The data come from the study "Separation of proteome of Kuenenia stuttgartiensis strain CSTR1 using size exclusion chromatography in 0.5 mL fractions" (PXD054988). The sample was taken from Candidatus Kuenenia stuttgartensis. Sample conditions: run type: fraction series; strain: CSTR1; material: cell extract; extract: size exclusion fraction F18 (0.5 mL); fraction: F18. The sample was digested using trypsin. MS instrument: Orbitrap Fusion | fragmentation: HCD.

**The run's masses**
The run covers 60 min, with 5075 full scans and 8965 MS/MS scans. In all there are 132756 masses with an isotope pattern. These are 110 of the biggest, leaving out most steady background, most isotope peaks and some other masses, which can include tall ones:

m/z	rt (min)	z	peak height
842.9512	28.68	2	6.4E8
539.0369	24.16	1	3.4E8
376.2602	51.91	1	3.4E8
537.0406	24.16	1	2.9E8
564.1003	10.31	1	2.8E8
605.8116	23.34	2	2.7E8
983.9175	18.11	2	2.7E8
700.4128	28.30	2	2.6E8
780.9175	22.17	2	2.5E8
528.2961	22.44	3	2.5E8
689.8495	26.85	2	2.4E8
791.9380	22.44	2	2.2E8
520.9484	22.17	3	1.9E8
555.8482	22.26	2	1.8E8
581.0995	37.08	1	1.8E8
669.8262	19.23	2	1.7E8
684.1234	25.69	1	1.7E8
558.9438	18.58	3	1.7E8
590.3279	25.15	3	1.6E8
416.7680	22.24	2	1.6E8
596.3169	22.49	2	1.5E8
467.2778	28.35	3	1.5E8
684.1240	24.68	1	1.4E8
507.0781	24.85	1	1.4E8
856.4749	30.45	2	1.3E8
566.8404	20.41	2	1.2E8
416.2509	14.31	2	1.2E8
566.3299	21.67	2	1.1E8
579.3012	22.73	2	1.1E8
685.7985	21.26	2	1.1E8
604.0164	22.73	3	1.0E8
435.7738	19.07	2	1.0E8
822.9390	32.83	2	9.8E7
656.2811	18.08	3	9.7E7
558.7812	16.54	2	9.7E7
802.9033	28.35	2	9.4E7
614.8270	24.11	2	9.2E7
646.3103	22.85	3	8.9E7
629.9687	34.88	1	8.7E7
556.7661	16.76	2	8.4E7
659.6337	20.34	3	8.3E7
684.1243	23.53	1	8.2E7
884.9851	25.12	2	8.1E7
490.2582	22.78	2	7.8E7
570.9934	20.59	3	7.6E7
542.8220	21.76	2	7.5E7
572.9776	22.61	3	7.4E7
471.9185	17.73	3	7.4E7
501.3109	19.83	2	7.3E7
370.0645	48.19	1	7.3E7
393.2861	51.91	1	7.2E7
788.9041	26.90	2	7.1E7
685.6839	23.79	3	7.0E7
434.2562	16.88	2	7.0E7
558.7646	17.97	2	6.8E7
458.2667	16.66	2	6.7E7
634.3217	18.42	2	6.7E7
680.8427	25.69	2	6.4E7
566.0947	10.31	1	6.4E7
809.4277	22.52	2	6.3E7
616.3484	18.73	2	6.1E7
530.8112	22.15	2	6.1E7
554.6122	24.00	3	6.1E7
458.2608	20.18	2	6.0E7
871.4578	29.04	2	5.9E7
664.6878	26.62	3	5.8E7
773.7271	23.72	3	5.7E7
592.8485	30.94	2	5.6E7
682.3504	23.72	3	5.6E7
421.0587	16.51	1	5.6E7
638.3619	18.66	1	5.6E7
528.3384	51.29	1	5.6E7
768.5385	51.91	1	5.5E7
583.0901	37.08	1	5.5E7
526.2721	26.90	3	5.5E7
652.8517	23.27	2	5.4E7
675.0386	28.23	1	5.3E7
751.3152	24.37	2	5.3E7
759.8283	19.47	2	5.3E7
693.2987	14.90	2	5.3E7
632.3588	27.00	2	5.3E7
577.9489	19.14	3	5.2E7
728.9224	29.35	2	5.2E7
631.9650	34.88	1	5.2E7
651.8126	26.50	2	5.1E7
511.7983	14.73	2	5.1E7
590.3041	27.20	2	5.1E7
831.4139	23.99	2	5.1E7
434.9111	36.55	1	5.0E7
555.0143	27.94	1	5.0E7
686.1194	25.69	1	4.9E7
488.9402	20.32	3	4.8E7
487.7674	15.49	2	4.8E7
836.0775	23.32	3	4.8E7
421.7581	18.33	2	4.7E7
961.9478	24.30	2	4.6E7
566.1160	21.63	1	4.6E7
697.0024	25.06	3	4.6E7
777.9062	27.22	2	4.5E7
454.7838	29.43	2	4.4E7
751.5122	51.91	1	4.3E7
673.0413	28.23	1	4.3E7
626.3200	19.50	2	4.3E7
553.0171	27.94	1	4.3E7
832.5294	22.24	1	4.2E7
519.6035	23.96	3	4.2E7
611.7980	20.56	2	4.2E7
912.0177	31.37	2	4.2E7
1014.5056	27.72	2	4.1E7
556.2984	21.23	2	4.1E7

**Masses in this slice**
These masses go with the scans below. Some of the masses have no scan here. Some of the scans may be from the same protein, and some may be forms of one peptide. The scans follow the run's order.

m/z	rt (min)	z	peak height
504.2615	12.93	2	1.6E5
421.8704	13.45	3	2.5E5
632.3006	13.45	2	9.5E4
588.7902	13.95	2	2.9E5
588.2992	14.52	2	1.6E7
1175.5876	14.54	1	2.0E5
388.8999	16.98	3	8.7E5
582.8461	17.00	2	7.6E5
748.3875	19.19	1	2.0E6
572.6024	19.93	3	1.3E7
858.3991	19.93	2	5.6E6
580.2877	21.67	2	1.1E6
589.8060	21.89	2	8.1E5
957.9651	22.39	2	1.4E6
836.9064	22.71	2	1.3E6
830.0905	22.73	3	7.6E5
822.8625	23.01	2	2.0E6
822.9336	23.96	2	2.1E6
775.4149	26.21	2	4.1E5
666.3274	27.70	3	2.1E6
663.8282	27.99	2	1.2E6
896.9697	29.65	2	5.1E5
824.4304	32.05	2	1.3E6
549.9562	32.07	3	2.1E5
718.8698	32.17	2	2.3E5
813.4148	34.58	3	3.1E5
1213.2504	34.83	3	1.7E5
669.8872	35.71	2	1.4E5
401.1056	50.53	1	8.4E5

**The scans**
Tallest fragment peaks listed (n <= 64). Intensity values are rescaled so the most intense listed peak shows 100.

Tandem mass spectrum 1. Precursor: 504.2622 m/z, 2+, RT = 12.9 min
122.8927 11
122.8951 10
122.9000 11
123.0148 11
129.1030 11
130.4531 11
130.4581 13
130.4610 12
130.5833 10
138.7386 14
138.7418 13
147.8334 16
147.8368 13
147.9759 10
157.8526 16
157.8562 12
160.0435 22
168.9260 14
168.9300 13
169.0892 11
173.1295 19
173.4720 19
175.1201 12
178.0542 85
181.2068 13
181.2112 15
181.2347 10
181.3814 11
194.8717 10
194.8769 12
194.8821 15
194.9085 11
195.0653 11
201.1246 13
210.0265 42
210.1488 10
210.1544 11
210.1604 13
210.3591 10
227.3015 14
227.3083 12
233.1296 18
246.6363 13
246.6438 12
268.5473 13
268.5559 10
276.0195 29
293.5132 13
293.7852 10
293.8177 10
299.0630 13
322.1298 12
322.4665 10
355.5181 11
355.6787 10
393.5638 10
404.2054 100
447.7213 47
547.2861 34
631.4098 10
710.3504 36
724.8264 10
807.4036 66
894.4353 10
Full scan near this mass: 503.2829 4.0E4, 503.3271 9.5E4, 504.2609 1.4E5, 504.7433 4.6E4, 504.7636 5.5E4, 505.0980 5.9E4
Explained peaks: y(1) +R = 175.1201; y(5) = 710.3504; y(5)++ = 355.6787; y(6) +P = 807.4036; y(6)++ = 404.2054; y(7) +S = 894.4353; y(7)++ = 447.7213; b(2) +IS = 201.1246; a(2) = 173.1295
Candidate: ISPEDYKR
Probability: 50%
Other candidates: anything else, 50%
Source protein: Flagellar assembly protein FliH (KsCSTR_35440, Q1Q6R9, Kuenenia stuttgartiensis), if the peptide is right

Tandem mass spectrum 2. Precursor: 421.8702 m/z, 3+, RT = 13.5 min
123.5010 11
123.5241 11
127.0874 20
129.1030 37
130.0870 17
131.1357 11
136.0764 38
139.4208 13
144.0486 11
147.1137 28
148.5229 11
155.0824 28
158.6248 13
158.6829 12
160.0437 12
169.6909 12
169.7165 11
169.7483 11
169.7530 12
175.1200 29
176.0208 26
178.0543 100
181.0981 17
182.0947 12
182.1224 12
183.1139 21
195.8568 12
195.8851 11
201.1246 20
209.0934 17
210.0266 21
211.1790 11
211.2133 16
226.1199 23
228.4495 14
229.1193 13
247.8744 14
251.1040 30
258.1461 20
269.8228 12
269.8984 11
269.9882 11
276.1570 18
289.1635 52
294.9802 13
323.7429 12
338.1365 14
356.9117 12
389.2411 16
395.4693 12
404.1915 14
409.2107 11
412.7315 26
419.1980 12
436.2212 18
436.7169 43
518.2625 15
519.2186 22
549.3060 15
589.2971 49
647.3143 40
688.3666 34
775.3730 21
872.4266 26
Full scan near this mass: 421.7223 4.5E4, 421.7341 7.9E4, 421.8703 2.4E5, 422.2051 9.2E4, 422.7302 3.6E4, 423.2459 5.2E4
Explained peaks: y(1) +R = 175.1200; y(2) +N = 289.1635; y(3) +D = 404.1915; y(4) +D = 519.2186; y(5) +K = 647.3143; y(6) +Q = 775.3730; y(7) +P = 872.4266; y(7)++ = 436.7169; b(2) +LD = 229.1193; a(2) = 201.1246; immonium Y = 136.0764
Candidate: LDYPQKDDNR
Probability: 99%
Other candidates: none close
Source protein: Adenylylsulfate reductase alpha-subunit (apsA, Q1Q338, Kuenenia stuttgartiensis)

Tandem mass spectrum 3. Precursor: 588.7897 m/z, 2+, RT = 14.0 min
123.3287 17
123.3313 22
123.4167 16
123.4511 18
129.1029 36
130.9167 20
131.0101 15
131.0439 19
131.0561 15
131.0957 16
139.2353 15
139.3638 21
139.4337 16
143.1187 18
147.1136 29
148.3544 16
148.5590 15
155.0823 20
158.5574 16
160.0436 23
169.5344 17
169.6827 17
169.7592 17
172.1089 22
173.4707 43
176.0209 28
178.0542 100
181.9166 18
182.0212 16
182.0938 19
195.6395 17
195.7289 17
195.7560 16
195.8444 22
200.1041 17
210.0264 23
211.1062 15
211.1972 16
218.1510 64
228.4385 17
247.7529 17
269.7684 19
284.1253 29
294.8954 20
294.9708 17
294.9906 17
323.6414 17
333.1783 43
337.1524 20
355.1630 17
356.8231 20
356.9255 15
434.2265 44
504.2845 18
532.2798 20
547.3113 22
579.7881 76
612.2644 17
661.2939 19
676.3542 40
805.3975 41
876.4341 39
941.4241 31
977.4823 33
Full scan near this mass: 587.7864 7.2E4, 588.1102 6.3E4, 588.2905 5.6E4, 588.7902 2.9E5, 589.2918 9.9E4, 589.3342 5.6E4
Explained peaks: y(1) +K = 147.1136; y(2) +A = 218.1510; y(3) +N(deam) = 333.1783; y(4) +T = 434.2265; y(5) +I = 547.3113; y(6) +E = 676.3542; y(7) +E = 805.3975; y(8) +A = 876.4341; y(9) +T = 977.4823; b(2) +QA = 200.1041; y(1)-H2O = 129.1029; b(2)-H2O = 182.0938; b(3)-NH3 = 284.1253; b(4)-NH3 = 355.1630; b(6)-H2O = 612.2644; b(9)-H2O = 941.4241; a(2) = 172.1089; precursor-H2O++ = 579.7881
Candidate: QATAEEITN(deam)AK
Probability: 99%
Other candidates: none close
Source protein: Exported protein (KsCSTR_28510, A0A2C9CKJ6, Kuenenia stuttgartiensis)

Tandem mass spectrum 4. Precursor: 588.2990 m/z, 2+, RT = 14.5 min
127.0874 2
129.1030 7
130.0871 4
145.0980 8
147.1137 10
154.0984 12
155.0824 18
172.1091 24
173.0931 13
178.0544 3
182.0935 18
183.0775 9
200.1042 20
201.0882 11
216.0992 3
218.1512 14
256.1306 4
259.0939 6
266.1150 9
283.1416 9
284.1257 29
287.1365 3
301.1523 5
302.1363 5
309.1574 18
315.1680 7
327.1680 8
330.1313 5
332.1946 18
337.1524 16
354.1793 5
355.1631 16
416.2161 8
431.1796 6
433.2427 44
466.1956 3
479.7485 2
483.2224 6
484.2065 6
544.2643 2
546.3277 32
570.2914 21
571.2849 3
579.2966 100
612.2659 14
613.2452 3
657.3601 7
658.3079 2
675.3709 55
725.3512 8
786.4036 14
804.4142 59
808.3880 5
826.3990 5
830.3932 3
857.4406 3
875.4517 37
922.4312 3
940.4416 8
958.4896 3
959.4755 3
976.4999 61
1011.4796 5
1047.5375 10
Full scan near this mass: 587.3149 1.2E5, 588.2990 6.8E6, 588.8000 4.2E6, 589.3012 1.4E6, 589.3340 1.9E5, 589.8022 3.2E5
Relative to scan 3, this peptide measures about 0.98 Da lighter. The peaks in common include scan 3's b(2), y(1) and y(2). Shifted by that mass: that scan's y(3) to 332.1946, y(4) to 433.2427, y(5) to 546.3277, y(6) to 675.3709, y(7) to 804.4142.
Explained peaks: y(1) +K = 147.1137; y(2) +A = 218.1512; y(3) +N = 332.1946; y(4) +T = 433.2427; y(5) +I = 546.3277; y(6) +E = 675.3709; y(7) +E = 804.4142; y(8) +A = 875.4517; y(9) +T = 976.4999; y(10) +A = 1047.5375; b(2) +QA = 200.1042; b(3) +T = 301.1523; y(1)-H2O = 129.1030; y(1)-NH3 = 130.0871; y(3)-NH3 = 315.1680; y(4)-NH3 = 416.2161; y(6)-H2O = 657.3601; y(7)-H2O = 786.4036; y(8)-H2O = 857.4406; y(9)-H2O = 958.4896; y(9)-NH3 = 959.4755; y(9)-H2O++ = 479.7485; b(2)-H2O = 182.0935; b(2)-NH3 = 183.0775; b(3)-H2O = 283.1416; b(3)-NH3 = 284.1257; b(4)-H2O = 354.1793; b(4)-NH3 = 355.1631; b(5)-H2O = 483.2224; b(5)-NH3 = 484.2065; b(6)-H2O = 612.2659; b(6)-NH3 = 613.2452; b(7)-H2O = 725.3512; b(8)-H2O = 826.3990; b(9)-H2O = 940.4416; b(10)-H2O = 1011.4796; a(2) = 172.1091; precursor-H2O++ = 579.2966; int. AT-CO = 145.0980; int. AT-H2O = 155.0824; int. AT = 173.0931; int. AE = 201.0882; int. TN = 216.0992; int. EE = 259.0939; int. TNA = 287.1365; int. TAE = 302.1363; int. AEE = 330.1313; int. TAEE = 431.1796
Candidate: QATAEEITNAK
Probability: 99%
Other candidates: none close
Source protein: Exported protein (KsCSTR_28510, A0A2C9CKJ6, Kuenenia stuttgartiensis)

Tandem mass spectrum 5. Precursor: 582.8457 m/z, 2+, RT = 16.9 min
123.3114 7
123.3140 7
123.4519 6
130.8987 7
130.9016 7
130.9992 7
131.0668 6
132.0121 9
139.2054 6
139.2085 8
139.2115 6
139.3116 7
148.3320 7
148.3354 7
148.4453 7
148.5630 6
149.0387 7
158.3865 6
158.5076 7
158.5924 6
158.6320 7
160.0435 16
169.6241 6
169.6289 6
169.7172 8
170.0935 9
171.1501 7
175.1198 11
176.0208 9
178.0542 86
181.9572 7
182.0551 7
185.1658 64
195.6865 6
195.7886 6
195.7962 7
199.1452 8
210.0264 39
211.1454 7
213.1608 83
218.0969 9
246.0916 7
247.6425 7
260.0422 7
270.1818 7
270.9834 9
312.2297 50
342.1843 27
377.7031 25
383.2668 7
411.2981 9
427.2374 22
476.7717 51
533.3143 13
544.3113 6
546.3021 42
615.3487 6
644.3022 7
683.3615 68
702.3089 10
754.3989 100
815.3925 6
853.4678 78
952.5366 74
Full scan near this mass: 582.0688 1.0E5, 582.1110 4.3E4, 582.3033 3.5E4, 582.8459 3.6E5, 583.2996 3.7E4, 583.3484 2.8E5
Explained peaks: y(1) +R = 175.1198; y(5) = 546.3021; y(6) +H = 683.3615; y(6)++ = 342.1843; y(7) +A = 754.3989; y(7)++ = 377.7031; y(8) +V = 853.4678; y(8)++ = 427.2374; y(9) +V = 952.5366; y(9)++ = 476.7717; y(10)++ +I = 533.3143; b(2) +VI = 213.1608; b(3) +V = 312.2297; b(4) +V = 411.2981; a(2) = 185.1658; int. VV-CO = 171.1501; int. VV = 199.1452; int. VVA = 270.1818; int. IVVA = 383.2668
Candidate: VIVVAHGNSLR
Probability: 99%
Other candidates: none close
Source protein: 2,3-bisphosphoglycerate-dependent phosphoglycerate mutase (gpm, A0A2C9CAN1, Kuenenia stuttgartiensis)

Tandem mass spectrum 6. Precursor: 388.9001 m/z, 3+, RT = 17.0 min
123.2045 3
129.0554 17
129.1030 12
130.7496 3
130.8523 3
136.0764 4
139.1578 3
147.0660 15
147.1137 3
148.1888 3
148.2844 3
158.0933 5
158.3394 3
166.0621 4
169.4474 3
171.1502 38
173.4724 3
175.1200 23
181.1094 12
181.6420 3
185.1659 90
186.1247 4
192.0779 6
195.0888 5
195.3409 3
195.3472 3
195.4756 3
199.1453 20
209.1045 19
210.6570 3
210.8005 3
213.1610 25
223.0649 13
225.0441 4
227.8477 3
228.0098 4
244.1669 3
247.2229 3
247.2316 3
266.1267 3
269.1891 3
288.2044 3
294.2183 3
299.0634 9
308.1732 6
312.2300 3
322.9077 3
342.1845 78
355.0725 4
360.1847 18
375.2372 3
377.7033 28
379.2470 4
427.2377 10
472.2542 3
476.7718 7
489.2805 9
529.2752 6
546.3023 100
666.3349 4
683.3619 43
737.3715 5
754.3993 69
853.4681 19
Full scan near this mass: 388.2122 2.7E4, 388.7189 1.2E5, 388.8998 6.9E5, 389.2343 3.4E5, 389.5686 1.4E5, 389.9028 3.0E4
The same neutral mass as scan 5, in a different charge state and at about the same time. The peaks in common include scan 5's y(5), y(6), y(6)++, y(7), y(7)++, y(8), y(8)++ and y(9)++.
Explained peaks: y(1) +R = 175.1200; y(2) +L = 288.2044; y(3) +S = 375.2372; y(4) +N = 489.2805; y(5) +G = 546.3023; y(6) +H = 683.3619; y(6)++ = 342.1845; y(7) +A = 754.3993; y(7)++ = 377.7033; y(8) +V = 853.4681; y(8)++ = 427.2377; y(9)++ +V = 476.7718; b(2) +VI = 213.1610; b(3) +V = 312.2300; y(1)-NH3 = 158.0933; y(4)-NH3 = 472.2542; y(5)-NH3 = 529.2752; y(6)-NH3 = 666.3349; y(7)-NH3 = 737.3715; b(3)-H2O = 294.2183; a(2) = 185.1659; int. VV-CO = 171.1502; int. AH-CO = 181.1094; int. HG = 195.0888; int. VV = 199.1453; int. AH = 209.1045; int. AHG = 266.1267; int. VAH = 308.1732
Candidate: VIVVAHGNSLR
Probability: 99%
Other candidates: none close
Source protein: 2,3-bisphosphoglycerate-dependent phosphoglycerate mutase (gpm, A0A2C9CAN1, Kuenenia stuttgartiensis)

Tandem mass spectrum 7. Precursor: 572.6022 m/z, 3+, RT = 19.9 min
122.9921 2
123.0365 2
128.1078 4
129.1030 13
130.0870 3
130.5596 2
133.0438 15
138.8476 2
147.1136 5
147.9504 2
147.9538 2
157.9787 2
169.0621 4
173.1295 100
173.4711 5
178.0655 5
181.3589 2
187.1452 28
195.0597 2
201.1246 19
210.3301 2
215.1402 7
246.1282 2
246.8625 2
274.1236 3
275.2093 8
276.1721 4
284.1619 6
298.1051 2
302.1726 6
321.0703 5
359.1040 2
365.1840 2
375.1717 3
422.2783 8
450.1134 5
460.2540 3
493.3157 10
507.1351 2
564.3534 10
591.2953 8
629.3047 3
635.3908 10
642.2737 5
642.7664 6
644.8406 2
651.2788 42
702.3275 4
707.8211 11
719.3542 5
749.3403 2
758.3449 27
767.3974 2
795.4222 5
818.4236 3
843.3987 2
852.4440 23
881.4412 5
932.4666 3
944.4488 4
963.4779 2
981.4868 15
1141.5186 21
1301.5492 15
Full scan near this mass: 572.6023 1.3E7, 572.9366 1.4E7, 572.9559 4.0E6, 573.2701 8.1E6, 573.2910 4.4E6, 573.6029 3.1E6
Explained peaks: y(1) +K = 147.1136; y(2) +K = 275.2093; y(3) +F = 422.2783; y(4) +A = 493.3157; y(5) +A = 564.3534; y(6) +A = 635.3908; y(7) +C(cam) = 795.4222; y(8) +G = 852.4440; y(9) +E = 981.4868; y(10) +C(cam) = 1141.5186; y(11) +C(cam) = 1301.5492; y(11)++ = 651.2788; y(12)++ +L = 707.8211; y(13)++ +T = 758.3449; b(2) +SI = 201.1246; b(3) +T = 302.1726; y(1)-H2O = 129.1030; y(1)-NH3 = 130.0870; y(9)-H2O = 963.4779; y(11)-H2O++ = 642.2737; y(11)-NH3++ = 642.7664; y(13)-H2O++ = 749.3403; b(3)-H2O = 284.1619; a(2) = 173.1295; int. IT-CO = 187.1452; int. IT = 215.1402; int. LC(cam)-CO = 246.1282; int. LC(cam) = 274.1236; int. FK = 276.1721; int. C(cam)C(cam) = 321.0703; int. TLC(cam) = 375.1717; int. C(cam)C(cam)E = 450.1134; int. C(cam)C(cam)EG = 507.1351; immonium C(cam) = 133.0438
Candidate: SITLC(cam)C(cam)EGC(cam)AAAFKK
Probability: 99%
Other candidates: none close
Source protein: Exported protein (KsCSTR_28510, A0A2C9CKJ6, Kuenenia stuttgartiensis)
Looks chimeric with: EGEIDKLNVQMNQAK, charge 3, m/z 572.96; its peaks: y(4) = 460.2540; y(5) = 591.2953; y(6) = 719.3542; y(7) = 818.4236; y(8) = 932.4666

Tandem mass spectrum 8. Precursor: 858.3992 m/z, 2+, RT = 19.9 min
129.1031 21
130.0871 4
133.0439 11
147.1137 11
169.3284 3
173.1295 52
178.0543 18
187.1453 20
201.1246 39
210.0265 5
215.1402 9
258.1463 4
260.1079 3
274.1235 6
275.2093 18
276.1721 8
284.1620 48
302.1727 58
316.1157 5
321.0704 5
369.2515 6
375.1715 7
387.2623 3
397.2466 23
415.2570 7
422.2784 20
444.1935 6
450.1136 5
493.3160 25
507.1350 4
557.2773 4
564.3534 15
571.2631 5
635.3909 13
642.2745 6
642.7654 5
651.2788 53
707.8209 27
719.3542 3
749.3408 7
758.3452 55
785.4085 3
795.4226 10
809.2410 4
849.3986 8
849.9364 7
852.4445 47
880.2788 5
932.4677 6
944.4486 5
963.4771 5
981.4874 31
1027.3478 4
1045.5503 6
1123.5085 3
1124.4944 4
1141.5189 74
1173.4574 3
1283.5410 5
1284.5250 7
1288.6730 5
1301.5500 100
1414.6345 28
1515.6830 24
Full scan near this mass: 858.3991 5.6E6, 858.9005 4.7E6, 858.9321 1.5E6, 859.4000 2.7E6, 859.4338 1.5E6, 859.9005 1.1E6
Same neutral mass as scan 7, at another charge and at about the same time. The peaks in common include scan 7's y(7), y(8), y(9), y(10), y(11), y(11)++, y(12)++ and y(13)++.
Explained peaks: y(1) +K = 147.1137; y(2) +K = 275.2093; y(3) +F = 422.2784; y(4) +A = 493.3160; y(5) +A = 564.3534; y(6) +A = 635.3909; y(7) +C(cam) = 795.4226; y(8) +G = 852.4445; y(9) +E = 981.4874; y(10) +C(cam) = 1141.5189; y(10)++ = 571.2631; y(11) +C(cam) = 1301.5500; y(11)++ = 651.2788; y(12) +L = 1414.6345; y(12)++ = 707.8209; y(13) +T = 1515.6830; y(13)++ = 758.3452; b(2) +SI = 201.1246; b(3) +T = 302.1727; b(4) +L = 415.2570; y(1)-H2O = 129.1031; y(1)-NH3 = 130.0871; y(9)-H2O = 963.4771; y(10)-H2O = 1123.5085; y(10)-NH3 = 1124.4944; y(11)-H2O = 1283.5410; y(11)-NH3 = 1284.5250; y(11)-H2O++ = 642.2745; y(11)-NH3++ = 642.7654; y(13)-H2O++ = 749.3408; b(3)-H2O = 284.1620; b(4)-H2O = 397.2466; b(5)-H2O = 557.2773; a(2) = 173.1295; a(4) = 387.2623; precursor-H2O++ = 849.3986; int. IT-CO = 187.1453; int. IT = 215.1402; int. LC(cam) = 274.1235; int. FK = 276.1721; int. C(cam)C(cam) = 321.0704; int. TLC(cam) = 375.1715; int. C(cam)C(cam)E = 450.1136; int. C(cam)C(cam)EG = 507.1350; immonium C(cam) = 133.0439
Candidate: SITLC(cam)C(cam)EGC(cam)AAAFKK
Probability: 99%
Other candidates: none close
Source protein: Exported protein (KsCSTR_28510, A0A2C9CKJ6, Kuenenia stuttgartiensis)
Looks chimeric with: EGEIDKLNVQMNQAK, charge 2, m/z 858.93; its peaks: b(3) = 316.1157; y(6) = 719.3542; b(7) = 785.4085; y(8) = 932.4677; y(9) = 1045.5503; y(11) = 1288.6730

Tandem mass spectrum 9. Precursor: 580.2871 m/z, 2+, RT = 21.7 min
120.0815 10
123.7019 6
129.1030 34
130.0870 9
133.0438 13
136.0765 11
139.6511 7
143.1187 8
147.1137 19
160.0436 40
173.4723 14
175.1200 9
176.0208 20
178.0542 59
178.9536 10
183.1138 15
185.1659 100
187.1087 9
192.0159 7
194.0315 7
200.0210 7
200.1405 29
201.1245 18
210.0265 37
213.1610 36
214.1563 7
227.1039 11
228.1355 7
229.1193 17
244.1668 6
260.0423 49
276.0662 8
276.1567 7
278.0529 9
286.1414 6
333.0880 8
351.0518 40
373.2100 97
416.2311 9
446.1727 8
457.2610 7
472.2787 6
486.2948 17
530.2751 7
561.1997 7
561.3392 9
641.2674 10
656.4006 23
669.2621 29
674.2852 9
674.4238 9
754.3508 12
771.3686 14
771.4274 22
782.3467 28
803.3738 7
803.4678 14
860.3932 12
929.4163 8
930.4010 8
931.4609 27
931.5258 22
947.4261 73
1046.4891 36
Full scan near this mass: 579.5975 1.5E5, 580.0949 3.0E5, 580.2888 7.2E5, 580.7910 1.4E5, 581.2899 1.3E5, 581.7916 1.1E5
Explained peaks: y(1) +K = 147.1137; y(2) +E = 276.1567; y(3) +P = 373.2100; y(4) +L = 486.2948; y(6) +GL = 656.4006; y(7) +D = 771.4274; y(8) +C(cam) = 931.4609; y(9) +D = 1046.4891; b(2) +LD = 229.1193; b(5) +C(cam)DG = 561.1997; b(6) +L = 674.2852; y(1)-H2O = 129.1030; y(1)-NH3 = 130.0870; a(2) = 201.1245; int. DGL = 286.1414; int. C(cam)DG = 333.0880; int. C(cam)DGL = 446.1727; immonium C(cam) = 133.0438
Candidate: LDC(cam)DGLLPEK
Probability: 99%
Other candidates: none close
Source protein: Glucose-6-phosphate 1-dehydrogenase (zwf, Q1PUZ2, Kuenenia stuttgartiensis)

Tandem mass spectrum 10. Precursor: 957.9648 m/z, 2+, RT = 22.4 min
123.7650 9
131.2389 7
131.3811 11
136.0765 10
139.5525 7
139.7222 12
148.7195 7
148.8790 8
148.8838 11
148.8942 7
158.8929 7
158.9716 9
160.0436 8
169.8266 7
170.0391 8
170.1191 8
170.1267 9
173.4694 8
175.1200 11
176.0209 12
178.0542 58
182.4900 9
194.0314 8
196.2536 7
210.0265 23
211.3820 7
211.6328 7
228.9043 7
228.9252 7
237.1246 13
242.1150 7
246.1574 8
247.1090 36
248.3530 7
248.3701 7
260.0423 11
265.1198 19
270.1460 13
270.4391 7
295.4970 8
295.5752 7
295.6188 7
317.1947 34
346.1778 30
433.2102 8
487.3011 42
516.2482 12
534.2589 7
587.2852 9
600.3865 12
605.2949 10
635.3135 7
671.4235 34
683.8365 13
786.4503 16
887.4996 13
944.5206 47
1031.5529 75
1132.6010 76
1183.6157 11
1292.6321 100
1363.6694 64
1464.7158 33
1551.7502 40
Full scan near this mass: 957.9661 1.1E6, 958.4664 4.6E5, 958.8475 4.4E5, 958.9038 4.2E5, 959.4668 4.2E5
Explained peaks: y(1) +R = 175.1200; y(2) +A = 246.1574; y(3) +A = 317.1947; y(5) +GI = 487.3011; y(6) +I = 600.3865; y(7) +A = 671.4235; y(8) +D = 786.4503; y(9) +T = 887.4996; y(10) +G = 944.5206; y(11) +S = 1031.5529; y(12) +T = 1132.6010; y(13) +C(cam) = 1292.6321; y(14) +A = 1363.6694; y(15) +T = 1464.7158; y(16) +S = 1551.7502; b(2) +YT = 265.1198; b(2)-H2O = 247.1090; b(3)-H2O = 346.1778; b(4)-H2O = 433.2102; b(5)-H2O = 534.2589; b(6)-H2O = 605.2949; a(2) = 237.1246; immonium Y = 136.0765
Candidate: YTVSTAC(cam)TSGTDAIGIAAR
Probability: 99%
Other candidates: none close
Source protein: Putative beta-ketoacyl (Acyl carrier protein) synthase II (Kas, Q1Q275, Kuenenia stuttgartiensis)

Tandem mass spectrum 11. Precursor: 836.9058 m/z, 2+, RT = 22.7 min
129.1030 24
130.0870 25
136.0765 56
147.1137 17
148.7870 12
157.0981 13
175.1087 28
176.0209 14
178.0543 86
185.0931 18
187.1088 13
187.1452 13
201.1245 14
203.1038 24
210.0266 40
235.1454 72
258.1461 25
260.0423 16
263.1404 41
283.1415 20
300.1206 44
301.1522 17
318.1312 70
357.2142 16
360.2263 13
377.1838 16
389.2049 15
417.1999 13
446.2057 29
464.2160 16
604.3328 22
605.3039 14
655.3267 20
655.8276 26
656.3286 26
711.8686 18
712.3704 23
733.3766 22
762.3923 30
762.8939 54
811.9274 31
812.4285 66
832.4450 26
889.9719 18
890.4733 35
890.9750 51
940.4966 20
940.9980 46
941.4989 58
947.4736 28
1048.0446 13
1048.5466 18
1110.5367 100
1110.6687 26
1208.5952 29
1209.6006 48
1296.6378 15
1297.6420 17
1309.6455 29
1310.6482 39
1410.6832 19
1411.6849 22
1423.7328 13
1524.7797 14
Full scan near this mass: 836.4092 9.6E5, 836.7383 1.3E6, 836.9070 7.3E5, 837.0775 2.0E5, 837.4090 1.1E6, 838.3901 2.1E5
Explained peaks: y(1) +K = 147.1137; y(5) = 604.3328; y(6) +E = 733.3766; y(7) +V = 832.4450; y(8) +D = 947.4736; y(9) +Y = 1110.5367; y(10) +V = 1209.6006; y(10)++ = 605.3039; y(11) +S = 1296.6378; y(12) +N = 1410.6832; b(2) +YV = 263.1404; b(3) +N = 377.1838; b(4) +S = 464.2160; y(1)-H2O = 129.1030; y(1)-NH3 = 130.0870; b(4)-H2O = 446.2057; a(2) = 235.1454; int. VNS-H2O = 283.1415; int. VNS = 301.1522; immonium Y = 136.0765; y(11) isotope = 1297.6420; y(12) isotope = 1411.6849
Candidate: YVNSVYDVETNEIK
Probability: 99%
Other candidates: none close
Source protein: Adenylylsulfate reductase alpha-subunit (apsA, Q1Q338, Kuenenia stuttgartiensis)

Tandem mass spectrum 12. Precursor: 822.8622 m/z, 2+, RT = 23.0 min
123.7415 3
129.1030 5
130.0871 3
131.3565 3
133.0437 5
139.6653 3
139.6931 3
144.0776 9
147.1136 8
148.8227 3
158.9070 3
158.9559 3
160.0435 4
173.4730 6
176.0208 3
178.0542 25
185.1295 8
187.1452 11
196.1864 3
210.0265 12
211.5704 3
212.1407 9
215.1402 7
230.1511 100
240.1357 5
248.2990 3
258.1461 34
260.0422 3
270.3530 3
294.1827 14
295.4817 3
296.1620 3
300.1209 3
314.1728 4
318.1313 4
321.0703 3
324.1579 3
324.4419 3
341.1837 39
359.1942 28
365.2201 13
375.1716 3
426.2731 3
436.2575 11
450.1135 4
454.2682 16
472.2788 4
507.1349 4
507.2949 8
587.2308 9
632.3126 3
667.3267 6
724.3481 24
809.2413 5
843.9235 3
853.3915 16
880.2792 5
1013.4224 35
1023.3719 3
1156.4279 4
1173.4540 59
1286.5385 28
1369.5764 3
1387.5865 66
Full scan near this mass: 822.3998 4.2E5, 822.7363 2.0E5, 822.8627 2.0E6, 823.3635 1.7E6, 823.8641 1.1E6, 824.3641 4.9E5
Explained peaks: y(1) +K = 147.1136; y(2) +F = 294.1827; y(3) +A = 365.2201; y(4) +A = 436.2575; y(5) +A = 507.2949; y(6) +C(cam) = 667.3267; y(7) +G = 724.3481; y(8) +E = 853.3915; y(9) +C(cam) = 1013.4224; y(10) +C(cam) = 1173.4540; y(10)++ = 587.2308; y(11) +L = 1286.5385; y(12) +T = 1387.5865; b(2) +(cam)-SI = 258.1461; b(3) +T = 359.1942; b(4) +L = 472.2788; b(5) +C(cam) = 632.3126; y(1)-H2O = 129.1030; y(1)-NH3 = 130.0871; y(10)-NH3 = 1156.4279; y(12)-H2O = 1369.5764; b(2)-H2O = 240.1357; b(3)-H2O = 341.1837; b(4)-H2O = 454.2682; a(2) = 230.1511; int. IT-CO = 187.1452; int. IT = 215.1402; int. C(cam)C(cam) = 321.0703; int. TLC(cam) = 375.1716; int. C(cam)C(cam)E = 450.1135; int. C(cam)C(cam)EG = 507.1349; immonium C(cam) = 133.0437
Candidate: (cam)-SITLC(cam)C(cam)EGC(cam)AAAFK
Probability: 55%
Other candidates: anything else, 45%
Source protein: Exported protein (KsCSTR_28510, A0A2C9CKJ6, Kuenenia stuttgartiensis), if the peptide is right

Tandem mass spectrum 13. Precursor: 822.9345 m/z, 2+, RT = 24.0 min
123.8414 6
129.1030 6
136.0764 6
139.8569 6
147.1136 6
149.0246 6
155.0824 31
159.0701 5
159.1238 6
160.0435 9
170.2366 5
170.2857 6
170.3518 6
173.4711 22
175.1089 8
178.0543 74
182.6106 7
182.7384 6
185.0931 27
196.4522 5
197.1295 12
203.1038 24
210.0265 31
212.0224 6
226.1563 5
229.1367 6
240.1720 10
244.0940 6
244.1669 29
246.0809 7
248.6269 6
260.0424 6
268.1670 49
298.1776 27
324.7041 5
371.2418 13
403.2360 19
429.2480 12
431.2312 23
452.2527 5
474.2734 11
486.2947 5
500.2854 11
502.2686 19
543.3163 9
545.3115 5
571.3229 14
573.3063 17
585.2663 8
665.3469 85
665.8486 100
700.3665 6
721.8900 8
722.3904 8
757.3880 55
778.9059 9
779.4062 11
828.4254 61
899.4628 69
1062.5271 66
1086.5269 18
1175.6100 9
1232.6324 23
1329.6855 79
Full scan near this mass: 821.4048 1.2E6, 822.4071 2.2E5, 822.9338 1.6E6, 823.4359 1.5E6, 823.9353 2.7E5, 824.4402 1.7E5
Explained peaks: y(1) +K = 147.1136; y(2) +P = 244.1669; y(5) +GGA = 429.2480; y(6) +A = 500.2854; y(7) +A = 571.3229; y(8) +E = 700.3665; y(9) +G = 757.3880; y(10) +A = 828.4254; y(11) +A = 899.4628; y(12) +Y = 1062.5271; y(13) +L = 1175.6100; y(14) +G = 1232.6324; y(15) +P = 1329.6855; y(15)++ = 665.3469; y(16)++ +I = 721.8900; b(2) +TT = 203.1038; y(1)-H2O = 129.1030; y(2)-H2O = 226.1563; b(2)-H2O = 185.0931; b(3)-H2O = 298.1776; b(5)-H2O = 452.2527; a(2) = 175.1089; int. PG = 155.0824; int. IPG = 268.1670; int. PGLY = 431.2312; int. PGLYA = 502.2686; int. PGLYAA = 573.3063; immonium Y = 136.0764; y(15)++ isotope = 665.8486; y(16)++ isotope = 722.3904
Candidate: TTIPGLYAAGEAAGGAPK
Probability: 99%
Other candidates: none close
Source protein: Adenylylsulfate reductase alpha-subunit (apsA, Q1Q338, Kuenenia stuttgartiensis)

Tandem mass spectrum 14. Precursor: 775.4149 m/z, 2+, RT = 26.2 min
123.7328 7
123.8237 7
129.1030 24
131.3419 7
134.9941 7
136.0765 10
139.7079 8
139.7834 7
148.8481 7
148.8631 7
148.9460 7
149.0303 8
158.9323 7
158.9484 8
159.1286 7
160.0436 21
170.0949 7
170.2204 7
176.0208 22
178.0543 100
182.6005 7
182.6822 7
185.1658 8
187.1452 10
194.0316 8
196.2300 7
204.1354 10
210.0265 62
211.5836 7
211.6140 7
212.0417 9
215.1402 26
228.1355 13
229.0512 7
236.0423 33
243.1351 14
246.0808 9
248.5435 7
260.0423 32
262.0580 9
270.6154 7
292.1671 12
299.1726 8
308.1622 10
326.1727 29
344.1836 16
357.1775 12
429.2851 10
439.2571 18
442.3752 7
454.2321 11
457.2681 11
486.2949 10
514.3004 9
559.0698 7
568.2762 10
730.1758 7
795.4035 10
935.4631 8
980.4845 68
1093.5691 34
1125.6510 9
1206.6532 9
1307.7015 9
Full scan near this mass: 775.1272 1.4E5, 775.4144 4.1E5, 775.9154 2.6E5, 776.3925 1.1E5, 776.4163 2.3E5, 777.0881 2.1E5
Explained peaks: y(2) +GK = 204.1354; y(4) +SY = 454.2321; y(5) +N = 568.2762; y(7) +NI = 795.4035; y(9) +GQ = 980.4845; y(10) +L = 1093.5691; y(11) +L = 1206.6532; y(12) +T = 1307.7015; b(2) +EI = 243.1351; b(3) +T = 344.1836; b(4) +L = 457.2681; y(1)-H2O = 129.1030; b(3)-H2O = 326.1727; b(4)-H2O = 439.2571; a(2) = 215.1402; int. LGQ = 299.1726; immonium Y = 136.0765
Candidate: EITLLGQNINSYGK
Probability: 99%
Other candidates: none close
Source protein: tRNA-2-methylthio-N(6)-dimethylallyladenosine synthase (miaB, Q1PZS6, Kuenenia stuttgartiensis)

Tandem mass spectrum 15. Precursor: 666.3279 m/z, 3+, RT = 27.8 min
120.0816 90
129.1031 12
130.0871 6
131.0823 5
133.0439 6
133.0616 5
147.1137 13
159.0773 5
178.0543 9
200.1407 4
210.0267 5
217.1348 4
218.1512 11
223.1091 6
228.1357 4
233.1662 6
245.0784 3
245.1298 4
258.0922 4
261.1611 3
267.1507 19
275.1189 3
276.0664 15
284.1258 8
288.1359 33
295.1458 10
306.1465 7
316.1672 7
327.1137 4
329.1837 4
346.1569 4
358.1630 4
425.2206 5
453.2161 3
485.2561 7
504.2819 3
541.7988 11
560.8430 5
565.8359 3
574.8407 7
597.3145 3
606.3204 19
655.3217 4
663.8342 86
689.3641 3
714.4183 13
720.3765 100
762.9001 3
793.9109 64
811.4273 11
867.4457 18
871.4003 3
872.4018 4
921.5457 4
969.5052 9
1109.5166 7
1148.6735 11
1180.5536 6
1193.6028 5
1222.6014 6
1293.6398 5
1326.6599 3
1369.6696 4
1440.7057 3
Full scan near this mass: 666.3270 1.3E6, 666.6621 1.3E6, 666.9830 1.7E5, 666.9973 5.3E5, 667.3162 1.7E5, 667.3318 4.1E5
Explained peaks: -
Candidate: no peptide assigned

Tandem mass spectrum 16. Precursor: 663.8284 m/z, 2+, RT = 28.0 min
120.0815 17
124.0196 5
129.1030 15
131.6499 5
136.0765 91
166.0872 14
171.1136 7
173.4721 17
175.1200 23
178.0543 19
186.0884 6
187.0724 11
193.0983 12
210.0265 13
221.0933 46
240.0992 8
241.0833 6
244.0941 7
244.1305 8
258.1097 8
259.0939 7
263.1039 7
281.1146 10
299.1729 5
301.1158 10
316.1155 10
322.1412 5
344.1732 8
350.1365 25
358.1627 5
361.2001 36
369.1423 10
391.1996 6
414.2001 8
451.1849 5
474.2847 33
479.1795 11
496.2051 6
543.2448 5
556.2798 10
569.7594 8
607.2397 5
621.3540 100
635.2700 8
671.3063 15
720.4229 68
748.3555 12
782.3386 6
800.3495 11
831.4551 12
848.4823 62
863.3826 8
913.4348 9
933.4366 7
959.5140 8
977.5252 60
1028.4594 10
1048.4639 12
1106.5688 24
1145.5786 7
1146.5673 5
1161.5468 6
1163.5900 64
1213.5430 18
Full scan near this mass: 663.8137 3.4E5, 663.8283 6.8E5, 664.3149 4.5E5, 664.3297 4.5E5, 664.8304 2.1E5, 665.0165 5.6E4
Explained peaks: y(1) +R = 175.1200; y(2) +W = 361.2001; y(3) +L = 474.2847; y(4) +F = 621.3540; y(5) +V = 720.4229; y(6) +Q = 848.4823; y(7) +E = 977.5252; y(8) +E = 1106.5688; y(9) +G = 1163.5900; b(2) +YG = 221.0933; b(3) +E = 350.1365; b(4) +E = 479.1795; b(5) +Q = 607.2397; y(2)-NH3 = 344.1732; y(6)-NH3 = 831.4551; y(7)-H2O = 959.5140; y(9)-H2O = 1145.5786; y(9)-NH3 = 1146.5673; a(2) = 193.0983; a(3) = 322.1412; a(4) = 451.1849; int. GE = 187.0724; int. EQ-H2O = 240.0992; int. EE-H2O = 241.0833; int. EQ = 258.1097; int. EE = 259.0939; int. GEE = 316.1155; immonium F = 120.0815; immonium Y = 136.0765
Candidate: YGEEQVFLWR
Probability: 99%
Other candidates: none close
Source protein: 2,3-bisphosphoglycerate-dependent phosphoglycerate mutase (gpm, A0A2C9CAN1, Kuenenia stuttgartiensis)

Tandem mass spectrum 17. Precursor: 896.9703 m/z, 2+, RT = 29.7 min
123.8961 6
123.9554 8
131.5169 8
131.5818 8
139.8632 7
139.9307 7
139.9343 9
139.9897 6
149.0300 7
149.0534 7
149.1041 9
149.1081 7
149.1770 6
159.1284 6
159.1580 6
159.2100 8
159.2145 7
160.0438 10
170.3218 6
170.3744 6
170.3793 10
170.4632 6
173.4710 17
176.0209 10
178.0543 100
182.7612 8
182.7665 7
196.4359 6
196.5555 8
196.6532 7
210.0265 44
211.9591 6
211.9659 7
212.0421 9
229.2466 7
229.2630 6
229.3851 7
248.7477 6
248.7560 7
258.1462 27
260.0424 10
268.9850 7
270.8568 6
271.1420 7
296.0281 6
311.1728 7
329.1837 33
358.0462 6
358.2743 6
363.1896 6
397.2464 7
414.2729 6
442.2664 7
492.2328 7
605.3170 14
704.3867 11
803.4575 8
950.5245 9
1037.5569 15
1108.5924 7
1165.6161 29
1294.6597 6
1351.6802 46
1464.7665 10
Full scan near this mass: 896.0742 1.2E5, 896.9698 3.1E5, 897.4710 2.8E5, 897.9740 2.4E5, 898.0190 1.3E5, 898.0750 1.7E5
Explained peaks: y(3) +SEK = 363.1896; y(4) +E = 492.2328; y(5) +L = 605.3170; y(6) +V = 704.3867; y(7) +V = 803.4575; y(8) +F = 950.5245; y(9) +S = 1037.5569; y(10) +A = 1108.5924; y(11) +G = 1165.6161; y(12) +E = 1294.6597; y(13) +G = 1351.6802; y(14) +L = 1464.7665; b(3) +SGL = 258.1462; b(4) +A = 329.1837; b(5) +L = 442.2664; b(4)-H2O = 311.1728; a(5) = 414.2729
Candidate: SGLALGEGASFVVLESEK
Probability: 99%
Other candidates: none close
Source protein: Putative beta-ketoacyl (Acyl carrier protein) synthase II (Kas, Q1Q275, Kuenenia stuttgartiensis)

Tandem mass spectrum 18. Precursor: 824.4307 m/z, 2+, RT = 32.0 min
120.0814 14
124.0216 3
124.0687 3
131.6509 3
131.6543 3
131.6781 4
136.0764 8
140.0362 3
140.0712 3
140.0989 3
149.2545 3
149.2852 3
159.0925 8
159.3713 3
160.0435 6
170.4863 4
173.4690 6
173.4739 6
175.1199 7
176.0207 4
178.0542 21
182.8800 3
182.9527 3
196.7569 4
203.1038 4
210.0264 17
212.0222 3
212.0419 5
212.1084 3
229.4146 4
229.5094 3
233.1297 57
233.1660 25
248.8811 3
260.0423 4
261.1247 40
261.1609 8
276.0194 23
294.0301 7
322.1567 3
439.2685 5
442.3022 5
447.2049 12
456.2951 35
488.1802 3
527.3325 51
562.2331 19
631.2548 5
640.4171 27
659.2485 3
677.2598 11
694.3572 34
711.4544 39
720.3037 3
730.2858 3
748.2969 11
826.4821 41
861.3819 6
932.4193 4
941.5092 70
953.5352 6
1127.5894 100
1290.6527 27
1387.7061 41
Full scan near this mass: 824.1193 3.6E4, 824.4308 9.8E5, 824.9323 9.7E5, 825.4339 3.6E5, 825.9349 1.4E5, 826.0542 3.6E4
Explained peaks: y(1) +R = 175.1199; y(4) +PAI = 456.2951; y(5) +A = 527.3325; y(6) +I = 640.4171; y(7) +A = 711.4544; y(8) +D = 826.4821; y(9) +D = 941.5092; y(10) +W = 1127.5894; y(11) +Y = 1290.6527; y(12) +P = 1387.7061; y(12)++ = 694.3572; b(2) +FL = 261.1609; y(4)-NH3 = 439.2685; a(2) = 233.1660; int. PY-CO = 233.1297; int. PY = 261.1247; int. PYW = 447.2049; int. WDDA = 488.1802; int. PYWD = 562.2331; int. PYWDD = 677.2598; int. PYWDDA = 748.2969; immonium F = 120.0814; immonium Y = 136.0764; immonium W = 159.0925
Candidate: FLPYWDDAIAPAIR
Probability: 99%
Other candidates: none close
Source protein: 2,3-bisphosphoglycerate-dependent phosphoglycerate mutase (gpm, A0A2C9CAN1, Kuenenia stuttgartiensis)

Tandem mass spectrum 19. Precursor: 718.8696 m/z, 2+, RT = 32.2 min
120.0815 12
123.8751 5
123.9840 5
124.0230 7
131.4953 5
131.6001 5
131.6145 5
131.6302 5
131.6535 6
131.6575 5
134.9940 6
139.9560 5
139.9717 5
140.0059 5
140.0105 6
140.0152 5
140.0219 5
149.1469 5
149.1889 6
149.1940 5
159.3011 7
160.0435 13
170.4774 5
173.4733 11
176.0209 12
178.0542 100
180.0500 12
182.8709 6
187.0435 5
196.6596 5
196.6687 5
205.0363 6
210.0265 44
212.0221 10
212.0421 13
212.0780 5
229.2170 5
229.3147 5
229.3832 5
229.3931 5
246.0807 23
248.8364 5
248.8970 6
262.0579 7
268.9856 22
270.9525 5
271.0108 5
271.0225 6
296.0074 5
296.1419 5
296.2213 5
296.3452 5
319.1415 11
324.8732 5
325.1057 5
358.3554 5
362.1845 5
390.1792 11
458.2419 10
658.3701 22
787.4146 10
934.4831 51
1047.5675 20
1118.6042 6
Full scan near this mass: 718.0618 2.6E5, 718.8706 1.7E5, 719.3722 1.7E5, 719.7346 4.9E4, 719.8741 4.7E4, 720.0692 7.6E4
Explained peaks: y(5) = 658.3701; y(6) +E = 787.4146; y(7) +F = 934.4831; y(8) +I = 1047.5675; y(9) +A = 1118.6042; b(3) +FGN = 319.1415; b(4) +A = 390.1792; a(4) = 362.1845; immonium F = 120.0815
Candidate: FGNAIFEPLWSR
Probability: 90%
Other candidates: none close
Source protein: Glucose-6-phosphate 1-dehydrogenase (zwf, Q1PUZ2, Kuenenia stuttgartiensis)

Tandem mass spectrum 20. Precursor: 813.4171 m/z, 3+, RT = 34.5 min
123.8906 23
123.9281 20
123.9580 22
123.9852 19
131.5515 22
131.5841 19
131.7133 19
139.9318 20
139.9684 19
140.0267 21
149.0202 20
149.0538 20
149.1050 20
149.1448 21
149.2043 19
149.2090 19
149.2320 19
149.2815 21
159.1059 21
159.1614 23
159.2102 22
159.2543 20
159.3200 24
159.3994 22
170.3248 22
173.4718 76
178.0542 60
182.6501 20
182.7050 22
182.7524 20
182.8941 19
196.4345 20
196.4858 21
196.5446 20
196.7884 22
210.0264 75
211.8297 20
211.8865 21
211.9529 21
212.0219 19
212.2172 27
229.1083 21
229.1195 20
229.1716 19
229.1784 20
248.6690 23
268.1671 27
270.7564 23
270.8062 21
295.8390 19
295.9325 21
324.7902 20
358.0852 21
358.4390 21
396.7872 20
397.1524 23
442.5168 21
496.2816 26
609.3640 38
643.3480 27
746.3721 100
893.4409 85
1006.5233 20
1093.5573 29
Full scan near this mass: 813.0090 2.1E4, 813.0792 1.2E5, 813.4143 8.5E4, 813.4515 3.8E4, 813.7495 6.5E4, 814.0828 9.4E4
Explained peaks: -
Candidate: not identified

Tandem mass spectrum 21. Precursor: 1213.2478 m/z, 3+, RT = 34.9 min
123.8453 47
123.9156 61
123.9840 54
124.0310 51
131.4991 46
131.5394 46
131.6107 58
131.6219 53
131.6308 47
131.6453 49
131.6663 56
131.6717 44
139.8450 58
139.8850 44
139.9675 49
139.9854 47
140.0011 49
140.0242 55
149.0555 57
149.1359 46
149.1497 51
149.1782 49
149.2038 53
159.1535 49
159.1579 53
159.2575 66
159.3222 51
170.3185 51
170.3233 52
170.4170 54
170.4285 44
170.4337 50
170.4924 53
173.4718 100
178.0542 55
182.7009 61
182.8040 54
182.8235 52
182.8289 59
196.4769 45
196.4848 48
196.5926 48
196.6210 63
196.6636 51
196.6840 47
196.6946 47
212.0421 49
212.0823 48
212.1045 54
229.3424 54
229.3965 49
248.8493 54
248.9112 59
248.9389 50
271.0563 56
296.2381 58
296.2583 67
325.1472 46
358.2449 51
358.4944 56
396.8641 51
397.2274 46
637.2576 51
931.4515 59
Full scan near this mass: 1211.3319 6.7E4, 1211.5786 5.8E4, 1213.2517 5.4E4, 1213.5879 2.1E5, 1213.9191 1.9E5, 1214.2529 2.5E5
Explained peaks: -
Candidate: no confident match

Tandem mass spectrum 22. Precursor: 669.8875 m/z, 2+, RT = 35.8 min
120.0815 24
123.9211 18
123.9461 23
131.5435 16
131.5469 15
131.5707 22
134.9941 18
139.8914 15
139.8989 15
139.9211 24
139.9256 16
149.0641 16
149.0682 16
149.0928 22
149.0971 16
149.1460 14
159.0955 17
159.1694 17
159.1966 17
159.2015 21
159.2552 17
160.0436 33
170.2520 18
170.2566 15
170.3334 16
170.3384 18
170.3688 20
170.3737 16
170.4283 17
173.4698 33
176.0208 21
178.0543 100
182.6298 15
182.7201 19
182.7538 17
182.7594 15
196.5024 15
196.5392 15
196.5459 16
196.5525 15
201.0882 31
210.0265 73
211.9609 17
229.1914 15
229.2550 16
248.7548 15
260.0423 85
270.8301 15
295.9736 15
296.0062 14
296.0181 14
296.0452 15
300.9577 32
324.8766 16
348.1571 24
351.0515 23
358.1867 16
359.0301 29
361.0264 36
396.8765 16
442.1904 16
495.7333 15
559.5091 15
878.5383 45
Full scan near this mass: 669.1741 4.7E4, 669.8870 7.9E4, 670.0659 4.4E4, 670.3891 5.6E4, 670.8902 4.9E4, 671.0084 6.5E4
Explained peaks: y(8) = 878.5383; b(2) +AE = 201.0882; b(3) +F = 348.1571; immonium F = 120.0815
Candidate: AEFIGLFTSILK
Probability: 90%
Other candidates: none close
Source protein: Exported protein (KsCSTR_17870, Q1Q2A1, Kuenenia stuttgartiensis)

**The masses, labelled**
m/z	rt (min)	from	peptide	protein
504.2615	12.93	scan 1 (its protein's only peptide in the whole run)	ISPEDYKR (uncertain)	Flagellar assembly protein FliH (Q1Q6R9), if the peptide is right (rests on one peptide)
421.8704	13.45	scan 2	LDYPQKDDNR	apsA
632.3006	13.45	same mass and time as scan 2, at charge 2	LDYPQKDDNR	apsA
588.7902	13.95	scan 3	QATAEEITN(deam)AK	Exported protein (A0A2C9CKJ6)
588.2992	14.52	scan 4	QATAEEITNAK	Exported protein (A0A2C9CKJ6)
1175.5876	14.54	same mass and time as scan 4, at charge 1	QATAEEITNAK	Exported protein (A0A2C9CKJ6)
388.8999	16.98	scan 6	VIVVAHGNSLR	gpm
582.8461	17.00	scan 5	VIVVAHGNSLR	gpm
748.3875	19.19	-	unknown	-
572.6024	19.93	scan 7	SITLC(cam)C(cam)EGC(cam)AAAFKK	Exported protein (A0A2C9CKJ6)
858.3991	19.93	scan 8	SITLC(cam)C(cam)EGC(cam)AAAFKK	Exported protein (A0A2C9CKJ6)
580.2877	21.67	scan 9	LDC(cam)DGLLPEK	zwf
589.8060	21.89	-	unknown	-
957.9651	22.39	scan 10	YTVSTAC(cam)TSGTDAIGIAAR	Kas
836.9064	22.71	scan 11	YVNSVYDVETNEIK	apsA
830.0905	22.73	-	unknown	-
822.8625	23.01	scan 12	(cam)-SITLC(cam)C(cam)EGC(cam)AAAFK (uncertain)	Exported protein (A0A2C9CKJ6), if the peptide is right
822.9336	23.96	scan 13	TTIPGLYAAGEAAGGAPK	apsA
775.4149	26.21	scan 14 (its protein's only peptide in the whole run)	EITLLGQNINSYGK	miaB (rests on one peptide)
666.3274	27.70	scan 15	unknown	-
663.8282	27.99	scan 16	YGEEQVFLWR	gpm
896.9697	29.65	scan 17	SGLALGEGASFVVLESEK	Kas
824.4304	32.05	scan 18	FLPYWDDAIAPAIR	gpm
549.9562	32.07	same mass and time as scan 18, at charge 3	FLPYWDDAIAPAIR	gpm
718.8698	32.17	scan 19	FGNAIFEPLWSR	zwf
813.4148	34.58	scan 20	unknown	-
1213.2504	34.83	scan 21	unknown	-
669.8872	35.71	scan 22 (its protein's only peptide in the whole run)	AEFIGLFTSILK	Exported protein (Q1Q2A1) (rests on one peptide)
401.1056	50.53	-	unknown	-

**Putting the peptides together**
- Scans 2, 11 and 13: 3 peptides of Adenylylsulfate reductase alpha-subunit (apsA, Q1Q338, Kuenenia stuttgartiensis). These scans cover residues 365-382, 524-533 and 537-550 of its 557 residues.
- Scans 3, 4, 7 and 8: 2 peptides of Exported protein (KsCSTR_28510, A0A2C9CKJ6, Kuenenia stuttgartiensis). These scans cover residues 36-46 and 68-82 of its 100 residues. Scan 12 may belong here too.
- Scans 5, 6, 16 and 18: 3 peptides of 2,3-bisphosphoglycerate-dependent phosphoglycerate mutase (gpm, A0A2C9CAN1, Kuenenia stuttgartiensis). These scans cover residues 105-114, 159-172 and 177-187 of its 231 residues.
- Scans 9 and 19: 2 peptides of Glucose-6-phosphate 1-dehydrogenase (zwf, Q1PUZ2, Kuenenia stuttgartiensis). These scans cover residues 49-58 and 219-230 of its 508 residues.
- Scans 10 and 17: 2 peptides of Putative beta-ketoacyl (Acyl carrier protein) synthase II (Kas, Q1Q275, Kuenenia stuttgartiensis). These scans cover residues 146-164 and 209-226 of its 393 residues.